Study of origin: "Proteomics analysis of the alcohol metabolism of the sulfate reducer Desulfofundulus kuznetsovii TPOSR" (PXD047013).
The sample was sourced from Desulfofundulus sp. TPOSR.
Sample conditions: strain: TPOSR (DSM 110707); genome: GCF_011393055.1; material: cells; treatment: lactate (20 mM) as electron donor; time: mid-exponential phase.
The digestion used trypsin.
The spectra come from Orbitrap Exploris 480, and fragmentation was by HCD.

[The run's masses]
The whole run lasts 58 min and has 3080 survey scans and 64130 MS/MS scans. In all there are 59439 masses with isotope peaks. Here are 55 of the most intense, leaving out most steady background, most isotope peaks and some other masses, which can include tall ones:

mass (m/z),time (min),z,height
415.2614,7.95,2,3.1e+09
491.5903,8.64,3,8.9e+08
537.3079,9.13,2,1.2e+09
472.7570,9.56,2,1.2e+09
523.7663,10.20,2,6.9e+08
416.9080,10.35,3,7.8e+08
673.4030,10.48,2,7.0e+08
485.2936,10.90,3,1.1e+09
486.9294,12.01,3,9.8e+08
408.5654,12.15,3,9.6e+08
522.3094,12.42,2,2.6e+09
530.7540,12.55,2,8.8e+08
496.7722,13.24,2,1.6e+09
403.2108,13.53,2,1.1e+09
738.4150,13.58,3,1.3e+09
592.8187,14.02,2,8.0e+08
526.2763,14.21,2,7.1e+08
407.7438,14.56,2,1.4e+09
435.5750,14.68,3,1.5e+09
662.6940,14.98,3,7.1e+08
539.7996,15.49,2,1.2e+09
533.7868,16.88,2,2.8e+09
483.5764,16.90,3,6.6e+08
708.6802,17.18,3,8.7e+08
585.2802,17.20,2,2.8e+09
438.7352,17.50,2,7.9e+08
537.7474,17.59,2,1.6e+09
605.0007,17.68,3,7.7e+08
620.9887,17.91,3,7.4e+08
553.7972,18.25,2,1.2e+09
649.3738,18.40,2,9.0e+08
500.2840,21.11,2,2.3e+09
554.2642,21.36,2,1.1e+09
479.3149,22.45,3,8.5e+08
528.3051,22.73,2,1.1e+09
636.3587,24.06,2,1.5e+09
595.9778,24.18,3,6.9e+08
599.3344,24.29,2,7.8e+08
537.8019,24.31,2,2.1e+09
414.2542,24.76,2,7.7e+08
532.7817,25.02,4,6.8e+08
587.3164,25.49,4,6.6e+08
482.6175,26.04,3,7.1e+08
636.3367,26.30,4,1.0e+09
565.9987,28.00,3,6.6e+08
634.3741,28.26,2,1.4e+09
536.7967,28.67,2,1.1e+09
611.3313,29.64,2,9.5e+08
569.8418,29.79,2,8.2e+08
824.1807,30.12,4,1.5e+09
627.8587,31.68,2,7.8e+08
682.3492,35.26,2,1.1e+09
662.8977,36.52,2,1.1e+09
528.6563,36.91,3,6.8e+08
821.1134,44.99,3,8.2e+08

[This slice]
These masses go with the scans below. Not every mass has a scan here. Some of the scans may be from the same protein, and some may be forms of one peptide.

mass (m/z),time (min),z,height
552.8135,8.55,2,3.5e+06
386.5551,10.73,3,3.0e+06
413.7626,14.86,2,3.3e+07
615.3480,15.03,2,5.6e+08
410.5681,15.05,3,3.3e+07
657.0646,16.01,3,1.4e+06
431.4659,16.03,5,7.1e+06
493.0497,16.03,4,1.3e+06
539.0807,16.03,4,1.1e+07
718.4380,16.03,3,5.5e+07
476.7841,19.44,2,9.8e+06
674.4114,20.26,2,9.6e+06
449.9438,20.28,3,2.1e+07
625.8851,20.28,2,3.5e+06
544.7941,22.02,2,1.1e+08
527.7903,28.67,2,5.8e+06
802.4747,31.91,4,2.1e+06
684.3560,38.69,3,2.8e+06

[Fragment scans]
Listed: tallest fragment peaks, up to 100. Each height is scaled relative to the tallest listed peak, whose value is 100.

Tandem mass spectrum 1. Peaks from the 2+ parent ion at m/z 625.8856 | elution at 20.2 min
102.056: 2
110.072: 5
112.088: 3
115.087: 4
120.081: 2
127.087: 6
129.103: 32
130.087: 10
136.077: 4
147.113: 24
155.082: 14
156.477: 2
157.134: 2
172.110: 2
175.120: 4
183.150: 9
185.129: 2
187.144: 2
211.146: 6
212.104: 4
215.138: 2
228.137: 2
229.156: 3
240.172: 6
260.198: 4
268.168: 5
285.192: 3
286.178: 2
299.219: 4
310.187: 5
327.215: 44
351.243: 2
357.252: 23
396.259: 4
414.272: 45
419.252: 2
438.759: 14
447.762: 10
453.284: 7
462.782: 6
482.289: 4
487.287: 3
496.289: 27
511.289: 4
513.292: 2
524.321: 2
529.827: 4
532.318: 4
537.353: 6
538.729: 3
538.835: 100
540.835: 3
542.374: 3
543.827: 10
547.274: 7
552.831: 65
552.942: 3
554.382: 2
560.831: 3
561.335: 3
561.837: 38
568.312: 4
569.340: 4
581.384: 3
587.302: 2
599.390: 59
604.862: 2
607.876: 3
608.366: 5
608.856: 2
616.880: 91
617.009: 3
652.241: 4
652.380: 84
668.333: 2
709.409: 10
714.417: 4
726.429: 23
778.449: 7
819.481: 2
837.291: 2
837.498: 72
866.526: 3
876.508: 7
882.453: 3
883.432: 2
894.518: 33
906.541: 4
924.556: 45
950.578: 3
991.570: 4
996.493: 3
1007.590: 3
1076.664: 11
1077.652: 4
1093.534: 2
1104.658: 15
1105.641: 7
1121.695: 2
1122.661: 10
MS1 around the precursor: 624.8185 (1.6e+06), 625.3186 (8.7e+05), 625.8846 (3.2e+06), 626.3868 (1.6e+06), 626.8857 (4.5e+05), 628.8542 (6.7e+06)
Fragment assignments: 112.088 -> imm(R-NH3), 127.087 -> int(GP-CO), 129.103 -> y1-H2O, 130.087 -> y1-NH3, 147.113 -> y1, 155.082 -> int(GP), 183.150 -> int(PL-CO), 211.146 -> int(PL), 260.198 -> y2, 268.168 -> int(GPI), 299.219 -> a3, 310.187 -> b3-NH3, 327.215 -> b3, 357.252 -> y3, 396.259 -> y4-H2O, 414.272 -> y4, 419.252 -> b8++, 438.759 -> b9-H2O++, 447.762 -> b9++, 462.782 -> y9++, 487.287 -> b10-H2O++, 496.289 -> b10++, 511.289 -> int(PLDGK), 532.318 -> y10-NH3++, 537.353 -> b5, 540.835 -> y10++, 543.827 -> b11-H2O++, 552.831 -> b11++, 560.831 -> y11-NH3++, 561.335 -> y11-NH3++ 13C, 568.312 -> int(PLDGKG), 569.340 -> y11++, 599.390 -> y6, 616.880 -> precursor-H2O++, 652.380 -> b6, 714.417 -> y7, 819.481 -> b8-H2O, 837.498 -> b8, 866.526 -> a9, 876.508 -> b9-H2O, 894.518 -> b9, 906.541 -> y9-H2O, 924.556 -> y9, 991.570 -> b10, 1076.664 -> a11, 1104.658 -> b11
Likeliest peptide: LGRPLDGKGPIK (prob. 99%)

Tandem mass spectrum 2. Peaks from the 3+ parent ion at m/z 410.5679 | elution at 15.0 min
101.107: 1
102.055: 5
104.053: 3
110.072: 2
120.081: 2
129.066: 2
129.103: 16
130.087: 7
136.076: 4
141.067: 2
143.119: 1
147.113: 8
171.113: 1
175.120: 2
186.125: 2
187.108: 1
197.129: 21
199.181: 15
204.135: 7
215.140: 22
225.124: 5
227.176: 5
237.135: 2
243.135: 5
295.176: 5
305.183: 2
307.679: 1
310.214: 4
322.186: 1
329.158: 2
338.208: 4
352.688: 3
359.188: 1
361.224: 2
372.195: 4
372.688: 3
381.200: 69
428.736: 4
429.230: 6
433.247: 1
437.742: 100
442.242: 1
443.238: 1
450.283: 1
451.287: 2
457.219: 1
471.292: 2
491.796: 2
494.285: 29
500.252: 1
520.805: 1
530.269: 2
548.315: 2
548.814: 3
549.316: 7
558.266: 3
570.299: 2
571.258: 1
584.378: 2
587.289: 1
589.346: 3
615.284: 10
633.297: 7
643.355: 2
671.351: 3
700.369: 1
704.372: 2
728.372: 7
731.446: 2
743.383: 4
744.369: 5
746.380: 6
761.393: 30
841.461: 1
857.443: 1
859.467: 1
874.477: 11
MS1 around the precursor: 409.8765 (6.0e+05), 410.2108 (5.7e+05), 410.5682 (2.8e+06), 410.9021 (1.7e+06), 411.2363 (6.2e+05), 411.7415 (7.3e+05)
Fragment assignments: 101.107 -> imm(K), 102.055 -> a1, 129.103 -> y1-H2O, 130.087 -> y1-NH3, 143.119 -> int(LG-CO), 147.113 -> y1, 171.113 -> int(LG), 186.125 -> y2-H2O, 187.108 -> y2-NH3, 199.181 -> int(LI-CO), 204.135 -> y2, 215.140 -> a2, 225.124 -> b2-H2O, 227.176 -> int(LI), 243.135 -> b2, 295.176 -> y5++, 305.183 -> y3, 329.158 -> int(GDR), 338.208 -> b3-H2O, 352.688 -> y6++, 372.195 -> y7-H2O++, 372.688 -> y7-NH3++, 381.200 -> y7++, 428.736 -> y8-H2O++, 429.230 -> y8-NH3++, 437.742 -> y8++, 442.242 -> int(LGDR), 443.238 -> int(RQTG), 457.219 -> int(GDRQ), 494.285 -> y9++, 589.346 -> y5, 704.372 -> y6, 743.383 -> y7-H2O, 744.369 -> y7-NH3, 761.393 -> y7, 857.443 -> y8-NH3, 874.477 -> y8
Likeliest peptide: ELILGDRQTGK (prob. 99%)

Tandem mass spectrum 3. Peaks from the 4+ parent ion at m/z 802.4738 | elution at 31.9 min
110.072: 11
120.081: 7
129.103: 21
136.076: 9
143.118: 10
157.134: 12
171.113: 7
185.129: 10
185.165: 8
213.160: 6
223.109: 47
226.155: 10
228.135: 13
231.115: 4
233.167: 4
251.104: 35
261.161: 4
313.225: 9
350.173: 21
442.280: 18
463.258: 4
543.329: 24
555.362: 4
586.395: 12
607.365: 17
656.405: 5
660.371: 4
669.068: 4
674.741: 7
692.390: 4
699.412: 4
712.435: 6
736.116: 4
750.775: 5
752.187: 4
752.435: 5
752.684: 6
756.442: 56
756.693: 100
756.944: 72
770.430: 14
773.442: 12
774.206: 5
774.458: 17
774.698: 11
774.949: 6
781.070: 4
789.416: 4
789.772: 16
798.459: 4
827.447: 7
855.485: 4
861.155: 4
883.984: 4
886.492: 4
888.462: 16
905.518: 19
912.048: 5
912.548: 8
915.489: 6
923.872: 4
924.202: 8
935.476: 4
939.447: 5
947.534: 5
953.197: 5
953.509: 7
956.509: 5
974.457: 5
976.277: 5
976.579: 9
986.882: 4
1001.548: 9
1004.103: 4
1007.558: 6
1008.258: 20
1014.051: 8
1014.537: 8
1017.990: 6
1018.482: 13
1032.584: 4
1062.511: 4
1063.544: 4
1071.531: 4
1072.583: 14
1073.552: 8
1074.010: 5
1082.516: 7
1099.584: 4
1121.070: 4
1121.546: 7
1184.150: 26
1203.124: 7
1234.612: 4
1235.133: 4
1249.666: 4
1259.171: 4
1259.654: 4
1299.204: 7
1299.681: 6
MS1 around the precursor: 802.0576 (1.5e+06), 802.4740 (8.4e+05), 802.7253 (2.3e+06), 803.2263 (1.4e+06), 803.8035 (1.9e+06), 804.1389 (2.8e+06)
Fragment assignments: 110.072 -> imm(H), 157.134 -> a2, 185.129 -> b2, 442.280 -> y4, 555.362 -> y5, 692.390 -> y19+++, 712.435 -> b20+++, 736.116 -> b21+++, 756.442 -> y28++++, 756.693 -> y28++++ 13C, 756.944 -> y28++++ 13C2, 773.442 -> y7, 774.206 -> y29++++, 774.458 -> y29++++ 13C, 888.462 -> y8, 905.518 -> y17++, 923.872 -> y25+++, 924.202 -> y25+++ 13C, 1001.548 -> y9, 1004.103 -> b19++, 1008.258 -> y28+++, 1072.583 -> y10
Likeliest peptide: IAPGVITRKPVHQPLQTGLKAIDSMIPIGR (prob. 90%)

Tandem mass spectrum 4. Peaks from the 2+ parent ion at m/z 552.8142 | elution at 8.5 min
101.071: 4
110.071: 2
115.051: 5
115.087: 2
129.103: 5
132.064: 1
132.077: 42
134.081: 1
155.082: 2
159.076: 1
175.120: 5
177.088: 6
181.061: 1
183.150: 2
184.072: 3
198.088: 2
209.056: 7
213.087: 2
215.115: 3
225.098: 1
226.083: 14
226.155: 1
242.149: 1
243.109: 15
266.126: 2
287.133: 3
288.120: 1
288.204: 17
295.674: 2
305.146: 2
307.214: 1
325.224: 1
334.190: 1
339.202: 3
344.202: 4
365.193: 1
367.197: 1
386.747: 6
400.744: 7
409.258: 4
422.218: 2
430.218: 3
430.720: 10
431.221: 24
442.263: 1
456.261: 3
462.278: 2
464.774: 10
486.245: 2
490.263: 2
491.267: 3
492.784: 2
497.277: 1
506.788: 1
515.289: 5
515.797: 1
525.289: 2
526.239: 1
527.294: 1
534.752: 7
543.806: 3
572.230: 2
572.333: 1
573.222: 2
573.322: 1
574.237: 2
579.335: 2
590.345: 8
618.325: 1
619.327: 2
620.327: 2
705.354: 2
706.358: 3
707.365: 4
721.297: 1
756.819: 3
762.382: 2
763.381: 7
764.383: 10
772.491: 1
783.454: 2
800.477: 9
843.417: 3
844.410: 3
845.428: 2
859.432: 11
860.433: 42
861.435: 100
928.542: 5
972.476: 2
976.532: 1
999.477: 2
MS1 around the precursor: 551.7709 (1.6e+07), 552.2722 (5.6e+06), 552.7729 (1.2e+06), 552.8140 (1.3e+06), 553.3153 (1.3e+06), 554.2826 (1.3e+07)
Fragment assignments: 101.071 -> imm(Q), 110.071 -> imm(H), 159.076 -> y2-H2O, 177.088 -> y2, 226.155 -> b2, 287.133 -> y3-H2O, 288.120 -> y3-NH3, 295.674 -> b5++, 305.146 -> y3, 307.214 -> b3-H2O, 325.224 -> b3, 344.202 -> b6++, 400.744 -> b7++, 456.261 -> b8-NH3++, 462.278 -> b4, 464.774 -> b8++, 497.277 -> y5-H2O, 506.788 -> b9-NH3++, 515.289 -> y5, 543.806 -> precursor-H2O++, 572.333 -> b5-H2O, 573.322 -> b5-NH3, 590.345 -> b5, 762.382 -> y7-H2O, 763.381 -> y7-NH3, 783.454 -> b7-NH3, 800.477 -> b7, 928.542 -> b8, 976.532 -> y9
Likeliest peptide: KPVHQPLQTG (prob. 99%)

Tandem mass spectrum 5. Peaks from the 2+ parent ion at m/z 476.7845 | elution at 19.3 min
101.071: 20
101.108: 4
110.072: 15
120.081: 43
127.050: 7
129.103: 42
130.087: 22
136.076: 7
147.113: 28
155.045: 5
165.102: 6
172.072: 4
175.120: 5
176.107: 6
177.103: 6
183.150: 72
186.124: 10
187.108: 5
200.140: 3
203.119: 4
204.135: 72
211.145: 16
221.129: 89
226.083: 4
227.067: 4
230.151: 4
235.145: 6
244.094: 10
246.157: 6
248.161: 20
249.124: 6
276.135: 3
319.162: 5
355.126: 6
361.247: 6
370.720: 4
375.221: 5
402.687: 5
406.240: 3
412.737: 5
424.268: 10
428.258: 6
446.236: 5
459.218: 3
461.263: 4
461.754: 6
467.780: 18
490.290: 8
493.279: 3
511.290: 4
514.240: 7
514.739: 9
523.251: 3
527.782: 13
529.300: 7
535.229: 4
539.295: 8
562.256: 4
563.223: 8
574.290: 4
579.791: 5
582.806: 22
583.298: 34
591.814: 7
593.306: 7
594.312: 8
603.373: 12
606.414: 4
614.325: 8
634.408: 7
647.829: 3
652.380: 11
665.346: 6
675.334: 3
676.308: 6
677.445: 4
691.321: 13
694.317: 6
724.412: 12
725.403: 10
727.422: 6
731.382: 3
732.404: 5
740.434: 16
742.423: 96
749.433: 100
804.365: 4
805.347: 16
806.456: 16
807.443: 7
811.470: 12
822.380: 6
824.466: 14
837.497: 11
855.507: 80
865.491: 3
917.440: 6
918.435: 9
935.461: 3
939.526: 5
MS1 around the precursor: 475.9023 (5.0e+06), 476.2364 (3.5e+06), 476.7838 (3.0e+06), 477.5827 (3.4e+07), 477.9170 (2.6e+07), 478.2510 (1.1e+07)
Fragment assignments: 101.108 -> imm(K), 129.103 -> y1-H2O, 130.087 -> y1-NH3, 147.113 -> y1, 183.150 -> a2, 186.124 -> y2-H2O, 187.108 -> y2-NH3, 204.135 -> y2, 211.145 -> b2, 319.162 -> y3, 375.221 -> b7++, 424.268 -> b4, 428.258 -> y8++, 467.780 -> precursor-H2O++, 511.290 -> y5-H2O, 529.300 -> y5, 606.414 -> a6, 634.408 -> b6, 724.412 -> y7-H2O, 725.403 -> y7-NH3, 732.404 -> b7-NH3, 742.423 -> y7, 749.433 -> b7, 806.456 -> b8, 837.497 -> y8-H2O, 855.507 -> y8
Likeliest peptide: PLGRPLDGK (prob. 99%)

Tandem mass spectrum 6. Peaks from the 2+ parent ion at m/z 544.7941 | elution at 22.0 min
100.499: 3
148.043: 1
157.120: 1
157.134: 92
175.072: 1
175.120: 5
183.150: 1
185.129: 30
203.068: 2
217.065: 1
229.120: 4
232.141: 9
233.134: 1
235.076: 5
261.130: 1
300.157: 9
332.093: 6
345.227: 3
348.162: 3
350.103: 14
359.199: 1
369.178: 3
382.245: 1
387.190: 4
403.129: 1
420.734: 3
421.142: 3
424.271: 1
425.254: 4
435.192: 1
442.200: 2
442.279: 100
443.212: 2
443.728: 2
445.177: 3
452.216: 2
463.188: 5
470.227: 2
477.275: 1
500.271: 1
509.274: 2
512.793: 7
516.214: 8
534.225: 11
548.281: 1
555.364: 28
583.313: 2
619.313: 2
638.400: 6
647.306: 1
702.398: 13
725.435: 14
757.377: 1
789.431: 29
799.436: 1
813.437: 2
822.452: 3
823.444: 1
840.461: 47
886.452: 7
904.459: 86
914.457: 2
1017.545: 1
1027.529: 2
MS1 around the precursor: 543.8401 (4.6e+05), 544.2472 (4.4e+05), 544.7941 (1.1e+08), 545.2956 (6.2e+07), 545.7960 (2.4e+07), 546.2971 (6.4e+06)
Fragment assignments: 157.134 -> a2, 175.072 -> int(DS-CO), 175.120 -> y1, 185.129 -> b2, 203.068 -> int(DS), 217.065 -> int(SM[Oxidation]-H2O), 229.120 -> int(ID), 232.141 -> y2, 233.134 -> int(M[Oxidation]I-CO), 235.076 -> int(SM[Oxidation]), 261.130 -> int(M[Oxidation]I), 300.157 -> b3, 332.093 -> int(DSM[Oxidation]-H2O), 345.227 -> y3, 348.162 -> int(SM[Oxidation]I), 350.103 -> int(DSM[Oxidation]), 369.178 -> b4-H2O, 387.190 -> b4, 424.271 -> y4-H2O, 425.254 -> y4-NH3, 442.279 -> y4, 443.728 -> y8-H2O++, 463.188 -> int(IDSM[Oxidation]), 470.227 -> b5-CH4SO, 477.275 -> y9-CH4SO++, 500.271 -> y9-H2O++, 509.274 -> y9++, 512.793 -> precursor-CH4SO++, 516.214 -> b5-H2O, 534.225 -> b5, 555.364 -> y5, 583.313 -> b6-CH4SO, 619.313 -> a6, 638.400 -> y6-CH4SO, 647.306 -> b6, 702.398 -> y6, 725.435 -> y7-CH4SO, 789.431 -> y7, 840.461 -> y8-CH4SO, 886.452 -> y8-H2O, 904.459 -> y8, 1017.545 -> y9
Likeliest peptide: AIDSM[Oxidation]IPIGR (prob. 99%)

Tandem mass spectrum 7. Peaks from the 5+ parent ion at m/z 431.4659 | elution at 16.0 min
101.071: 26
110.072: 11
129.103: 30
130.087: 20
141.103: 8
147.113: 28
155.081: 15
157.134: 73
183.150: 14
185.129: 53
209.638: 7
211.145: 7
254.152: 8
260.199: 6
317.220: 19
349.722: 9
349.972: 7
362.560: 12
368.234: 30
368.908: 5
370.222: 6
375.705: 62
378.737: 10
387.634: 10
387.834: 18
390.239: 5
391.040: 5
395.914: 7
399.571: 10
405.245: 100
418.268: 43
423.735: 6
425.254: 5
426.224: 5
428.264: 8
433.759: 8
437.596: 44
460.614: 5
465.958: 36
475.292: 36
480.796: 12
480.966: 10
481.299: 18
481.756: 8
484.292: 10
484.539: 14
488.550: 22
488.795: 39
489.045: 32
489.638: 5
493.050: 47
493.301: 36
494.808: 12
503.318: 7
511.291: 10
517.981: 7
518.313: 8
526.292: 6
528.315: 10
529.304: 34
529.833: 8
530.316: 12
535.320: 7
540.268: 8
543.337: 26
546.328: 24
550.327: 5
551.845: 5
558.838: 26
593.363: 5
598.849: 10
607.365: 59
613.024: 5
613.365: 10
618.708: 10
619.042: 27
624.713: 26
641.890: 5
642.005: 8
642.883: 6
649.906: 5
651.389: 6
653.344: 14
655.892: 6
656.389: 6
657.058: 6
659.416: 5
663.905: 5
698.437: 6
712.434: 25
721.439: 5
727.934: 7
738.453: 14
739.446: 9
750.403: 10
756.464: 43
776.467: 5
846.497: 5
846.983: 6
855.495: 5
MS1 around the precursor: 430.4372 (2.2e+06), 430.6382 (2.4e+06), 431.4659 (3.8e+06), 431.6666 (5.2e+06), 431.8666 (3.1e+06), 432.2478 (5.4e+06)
Against scan 3, this peptide measures about 1053.57 Da lighter. Recurring here: scan 3's b2. Shifted by that mass, divided by the ion's charge: that scan's y17++ to 378.737 (y7++ here), y28+++ to 657.058 (y18+++ here).
Fragment assignments: 101.071 -> imm(Q), 110.072 -> imm(H), 129.103 -> y1-H2O, 130.087 -> y1-NH3, 147.113 -> y1, 157.134 -> a2, 185.129 -> b2, 209.638 -> y4++, 254.152 -> int(PGV), 260.199 -> y2, 317.220 -> y3, 370.222 -> y7-NH3++, 378.737 -> y7++, 418.268 -> y4, 433.759 -> y8-H2O++, 511.291 -> y9++, 528.315 -> y5-H2O, 529.304 -> y5-NH3, 546.328 -> y5, 624.713 -> y17+++, 657.058 -> y18+++, 659.416 -> y6, 738.453 -> y7-H2O, 739.446 -> y7-NH3, 756.464 -> y7
Likeliest peptide: IAPGVITRKPVHQPLQTGLK (prob. 99%)

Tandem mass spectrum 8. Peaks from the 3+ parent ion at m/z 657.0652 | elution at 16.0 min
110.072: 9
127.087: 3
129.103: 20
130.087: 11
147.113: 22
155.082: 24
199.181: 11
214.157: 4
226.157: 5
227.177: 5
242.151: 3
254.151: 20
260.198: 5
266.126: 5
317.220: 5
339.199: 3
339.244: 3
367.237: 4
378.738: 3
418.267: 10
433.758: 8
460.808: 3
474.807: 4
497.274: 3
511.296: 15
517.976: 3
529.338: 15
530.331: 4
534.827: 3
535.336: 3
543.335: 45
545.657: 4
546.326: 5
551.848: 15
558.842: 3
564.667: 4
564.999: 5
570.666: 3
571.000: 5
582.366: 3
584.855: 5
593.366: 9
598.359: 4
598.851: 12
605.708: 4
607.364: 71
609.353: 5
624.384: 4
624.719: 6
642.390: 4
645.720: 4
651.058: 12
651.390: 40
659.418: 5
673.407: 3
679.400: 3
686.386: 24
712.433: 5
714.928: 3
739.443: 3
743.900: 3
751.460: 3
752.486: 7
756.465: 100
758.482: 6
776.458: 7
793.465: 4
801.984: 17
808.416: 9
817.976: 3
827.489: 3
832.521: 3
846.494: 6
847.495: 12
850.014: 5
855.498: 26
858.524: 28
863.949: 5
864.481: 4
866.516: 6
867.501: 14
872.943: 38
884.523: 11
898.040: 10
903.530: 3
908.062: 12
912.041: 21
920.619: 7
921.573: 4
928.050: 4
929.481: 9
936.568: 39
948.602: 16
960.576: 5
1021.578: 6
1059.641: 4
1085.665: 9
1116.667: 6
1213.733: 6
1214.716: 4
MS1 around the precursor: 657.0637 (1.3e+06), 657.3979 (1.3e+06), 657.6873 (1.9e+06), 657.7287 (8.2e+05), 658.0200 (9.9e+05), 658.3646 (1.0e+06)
Relative to scan 7, the neutral mass is about 184.12 Da lighter. The two peak together, so the shorter may have broken off the longer in the ion source. Recurring here: that scan's y2, y3, y4, y5, y6, y7, y7++ and y9++.
Fragment assignments: 110.072 -> imm(H), 127.087 -> a2, 129.103 -> y1-H2O, 130.087 -> y1-NH3, 147.113 -> y1, 155.082 -> b2, 214.157 -> int(LQ-CO), 226.157 -> a3, 242.151 -> int(LQ), 254.151 -> b3, 260.198 -> y2, 266.126 -> int(HQ), 317.220 -> y3, 367.237 -> b4, 378.738 -> y7++, 418.267 -> y4, 433.758 -> y8-H2O++, 474.807 -> b9++, 497.274 -> int(PLQTG), 511.296 -> y9++, 534.827 -> b10-NH3++, 543.335 -> b10++, 546.326 -> y5, 598.359 -> b11-H2O++, 598.851 -> b11-NH3++, 605.708 -> y16+++, 607.364 -> b11++, 609.353 -> y11++, 624.384 -> b6, 642.390 -> y6-NH3, 651.058 -> precursor-H2O+++, 651.390 -> precursor-NH3+++, 659.418 -> y6, 673.407 -> y12++, 712.433 -> b13++, 739.443 -> y7-NH3, 751.460 -> y13++, 752.486 -> b7, 756.465 -> y7, 776.458 -> b14++, 793.465 -> y14-NH3++, 801.984 -> y14++, 817.976 -> b15-H2O++, 846.494 -> b16-H2O++, 850.014 -> y15-NH3++, 855.498 -> b16++, 858.524 -> y15++, 866.516 -> y8-H2O, 867.501 -> y8-NH3, 884.523 -> y8, 903.530 -> b17-NH3++, 908.062 -> y16++, 912.041 -> b17++, 928.050 -> y17-NH3++, 936.568 -> y17++, 948.602 -> b9, 1021.578 -> y9, 1085.665 -> b10, 1213.733 -> b11
Likeliest peptide: PGVITRKPVHQPLQTGLK (prob. 99%)

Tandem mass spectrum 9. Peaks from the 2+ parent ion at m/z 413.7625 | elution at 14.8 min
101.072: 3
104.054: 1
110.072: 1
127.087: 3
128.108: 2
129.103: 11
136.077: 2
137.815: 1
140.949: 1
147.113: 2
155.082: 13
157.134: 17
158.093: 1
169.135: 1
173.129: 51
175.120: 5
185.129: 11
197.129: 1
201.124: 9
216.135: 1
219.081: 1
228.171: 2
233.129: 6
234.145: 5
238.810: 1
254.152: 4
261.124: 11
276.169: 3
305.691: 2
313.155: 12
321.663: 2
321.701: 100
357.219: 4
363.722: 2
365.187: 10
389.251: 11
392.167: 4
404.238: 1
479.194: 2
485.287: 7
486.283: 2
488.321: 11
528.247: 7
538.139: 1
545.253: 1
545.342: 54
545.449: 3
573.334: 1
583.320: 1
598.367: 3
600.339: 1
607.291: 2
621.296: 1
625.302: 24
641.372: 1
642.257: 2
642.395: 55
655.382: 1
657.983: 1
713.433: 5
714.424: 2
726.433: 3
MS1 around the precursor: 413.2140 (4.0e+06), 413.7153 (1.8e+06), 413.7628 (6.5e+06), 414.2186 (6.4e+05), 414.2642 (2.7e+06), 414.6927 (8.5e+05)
Fragment assignments: 127.087 -> int(PG-CO), 155.082 -> int(PG), 157.134 -> a2, 158.093 -> y1-NH3, 175.120 -> y1, 185.129 -> b2, 254.152 -> int(PGV), 276.169 -> y2, 321.701 -> y6++, 357.219 -> y7++, 389.251 -> y3, 488.321 -> y4, 545.342 -> y5, 642.395 -> y6, 713.433 -> y7
Likeliest peptide: IAPGVITR (prob. 99%)

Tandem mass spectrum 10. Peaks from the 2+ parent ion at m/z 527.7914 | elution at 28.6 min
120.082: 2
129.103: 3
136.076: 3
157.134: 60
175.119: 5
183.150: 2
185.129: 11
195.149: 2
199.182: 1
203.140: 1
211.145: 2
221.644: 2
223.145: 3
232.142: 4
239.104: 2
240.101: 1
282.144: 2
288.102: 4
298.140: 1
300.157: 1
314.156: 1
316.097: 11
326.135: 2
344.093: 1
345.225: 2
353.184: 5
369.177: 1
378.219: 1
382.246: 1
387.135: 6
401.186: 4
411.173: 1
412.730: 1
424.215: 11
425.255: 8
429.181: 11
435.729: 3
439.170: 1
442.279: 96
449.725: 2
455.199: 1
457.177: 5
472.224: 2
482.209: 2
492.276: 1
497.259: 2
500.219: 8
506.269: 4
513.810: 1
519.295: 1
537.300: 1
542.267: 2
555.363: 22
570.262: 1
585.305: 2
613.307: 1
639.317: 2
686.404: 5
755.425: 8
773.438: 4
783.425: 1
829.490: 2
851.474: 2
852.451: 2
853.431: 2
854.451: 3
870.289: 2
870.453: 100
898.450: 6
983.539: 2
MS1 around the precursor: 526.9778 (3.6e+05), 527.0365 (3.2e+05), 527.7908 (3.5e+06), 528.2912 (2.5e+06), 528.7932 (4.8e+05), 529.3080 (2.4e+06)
Compared with scan 6, this peptide measures about 34.01 Da lighter. Recurring here: that scan's b2, b3, y1, y2, y3, y4 and y5. Shifted by that mass: that scan's b5 to 500.219, b6 to 613.307, y7 to 755.425, y8 to 870.453, y9 to 983.539.
Fragment assignments: 157.134 -> a2, 175.119 -> y1, 183.150 -> int(IP-CO), 185.129 -> b2, 211.145 -> int(IP), 232.142 -> y2, 282.144 -> b3-H2O, 298.140 -> int(IDS[Dehydrated]), 300.157 -> b3, 314.156 -> int(S[Dehydrated]MI), 316.097 -> int(DS[Dehydrated]M), 345.225 -> y3, 369.177 -> b4, 378.219 -> y7++, 425.255 -> y4-NH3, 429.181 -> int(IDS[Dehydrated]M), 435.729 -> y8++, 442.279 -> y4, 472.224 -> a5, 482.209 -> b5-H2O, 492.276 -> y9++, 500.219 -> b5, 555.363 -> y5, 585.305 -> a6, 613.307 -> b6, 686.404 -> y6, 755.425 -> y7, 852.451 -> y8-H2O, 853.431 -> y8-NH3, 870.453 -> y8, 983.539 -> y9
Likeliest peptide: AIDS[Dehydrated]MIPIGR (prob. 60%); else AID[Dehydrated]SMIPIGR (prob. 30%)
Localization is not certain.

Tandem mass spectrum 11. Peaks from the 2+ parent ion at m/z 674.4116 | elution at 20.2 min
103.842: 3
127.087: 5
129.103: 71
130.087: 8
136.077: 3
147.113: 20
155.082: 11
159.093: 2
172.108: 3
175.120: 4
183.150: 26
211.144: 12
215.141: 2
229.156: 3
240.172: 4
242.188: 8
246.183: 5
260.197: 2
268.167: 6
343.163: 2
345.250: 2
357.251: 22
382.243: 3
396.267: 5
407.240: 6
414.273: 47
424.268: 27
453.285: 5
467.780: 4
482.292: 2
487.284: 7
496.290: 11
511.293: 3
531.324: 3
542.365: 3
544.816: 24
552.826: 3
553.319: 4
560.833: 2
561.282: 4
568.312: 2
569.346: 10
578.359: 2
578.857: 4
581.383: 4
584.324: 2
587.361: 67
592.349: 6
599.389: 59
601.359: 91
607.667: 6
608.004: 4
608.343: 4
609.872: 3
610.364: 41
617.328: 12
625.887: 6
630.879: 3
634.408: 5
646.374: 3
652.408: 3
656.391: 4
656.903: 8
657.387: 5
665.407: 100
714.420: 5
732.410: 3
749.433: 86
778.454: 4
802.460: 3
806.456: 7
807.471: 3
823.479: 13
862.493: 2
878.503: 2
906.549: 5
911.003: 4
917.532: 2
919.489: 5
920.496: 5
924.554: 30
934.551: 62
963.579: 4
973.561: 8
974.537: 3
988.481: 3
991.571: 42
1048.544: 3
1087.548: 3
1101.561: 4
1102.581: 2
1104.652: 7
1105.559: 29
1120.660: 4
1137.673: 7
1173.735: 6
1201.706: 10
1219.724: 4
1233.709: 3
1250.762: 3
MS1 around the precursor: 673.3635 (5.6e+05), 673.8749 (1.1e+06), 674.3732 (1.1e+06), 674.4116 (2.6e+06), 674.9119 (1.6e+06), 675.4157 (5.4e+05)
Relative to scan 1, this peptide measures about 97.05 Da heavier. The two peak together, so the shorter may have broken off the longer in the ion source. Shared peaks include that scan's y1, y2, y3, y4, y6, y7, y9 and y11++. Shifted by that mass, divided by the ion's charge: scan 1's b3 to 424.268 (b4 here), b5 to 634.408 (b6 here), b6 to 749.433 (b7 here), b8 to 934.551 (b9 here), b8++ to 467.780 (b9++ here).
Fragment assignments: 127.087 -> int(GP-CO), 129.103 -> y1-H2O, 130.087 -> y1-NH3, 147.113 -> y1, 155.082 -> int(GP), 183.150 -> a2, 211.144 -> b2, 240.172 -> a3, 242.188 -> y2-H2O, 260.197 -> y2, 268.167 -> b3, 357.251 -> y3, 407.240 -> b4-NH3, 414.273 -> y4, 424.268 -> b4, 467.780 -> b9++, 487.284 -> b10-H2O++, 496.290 -> b10++, 511.293 -> int(PLDGK), 542.365 -> y5, 544.816 -> b11++, 560.833 -> y11-NH3++, 568.312 -> int(PLDGKG), 569.346 -> y11++, 592.349 -> b12-H2O++, 599.389 -> y6, 601.359 -> b12++, 625.887 -> y12++, 634.408 -> b6, 665.407 -> precursor-H2O++, 714.420 -> y7, 732.410 -> b7-NH3, 749.433 -> b7, 806.456 -> b8, 906.549 -> y9-H2O, 917.532 -> b9-NH3, 924.554 -> y9, 934.551 -> b9, 963.579 -> a10, 973.561 -> b10-H2O, 974.537 -> b10-NH3, 991.571 -> b10, 1120.660 -> y11-NH3, 1137.673 -> y11, 1201.706 -> b12, 1250.762 -> y12
Likeliest peptide: PLGRPLDGKGPIK (prob. 99%)

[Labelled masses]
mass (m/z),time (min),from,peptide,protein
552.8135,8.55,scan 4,KPVHQPLQTG,atpA
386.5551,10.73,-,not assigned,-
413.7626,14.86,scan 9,IAPGVITR,atpA
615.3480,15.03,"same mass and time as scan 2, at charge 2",ELILGDRQTGK,atpA
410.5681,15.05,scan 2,ELILGDRQTGK,atpA
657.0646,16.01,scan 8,PGVITRKPVHQPLQTGLK,atpA
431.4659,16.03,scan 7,IAPGVITRKPVHQPLQTGLK,atpA
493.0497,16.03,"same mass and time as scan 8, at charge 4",PGVITRKPVHQPLQTGLK,atpA
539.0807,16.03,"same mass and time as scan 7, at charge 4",IAPGVITRKPVHQPLQTGLK,atpA
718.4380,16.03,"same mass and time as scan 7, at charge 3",IAPGVITRKPVHQPLQTGLK,atpA
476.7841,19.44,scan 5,PLGRPLDGK,atpA
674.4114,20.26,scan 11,PLGRPLDGKGPIK,atpA
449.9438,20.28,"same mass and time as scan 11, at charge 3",PLGRPLDGKGPIK,atpA
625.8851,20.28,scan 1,LGRPLDGKGPIK,atpA
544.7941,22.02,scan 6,AIDSM[Oxidation]IPIGR,atpA
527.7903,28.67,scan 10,AIDS[Dehydrated]MIPIGR (site uncertain),atpA
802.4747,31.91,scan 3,IAPGVITRKPVHQPLQTGLKAIDSMIPIGR,atpA
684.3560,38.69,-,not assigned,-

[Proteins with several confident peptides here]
- Scans 1, 2, 3, 4, 5, 6, 7, 8, 9, 10 and 11: 10 peptides of ATP synthase subunit alpha (atpA, A0A1M6HP06, Desulfofundulus thermosubterraneus). These scans cover residues 114-126, 136-165 and 169-179 of its 509 residues.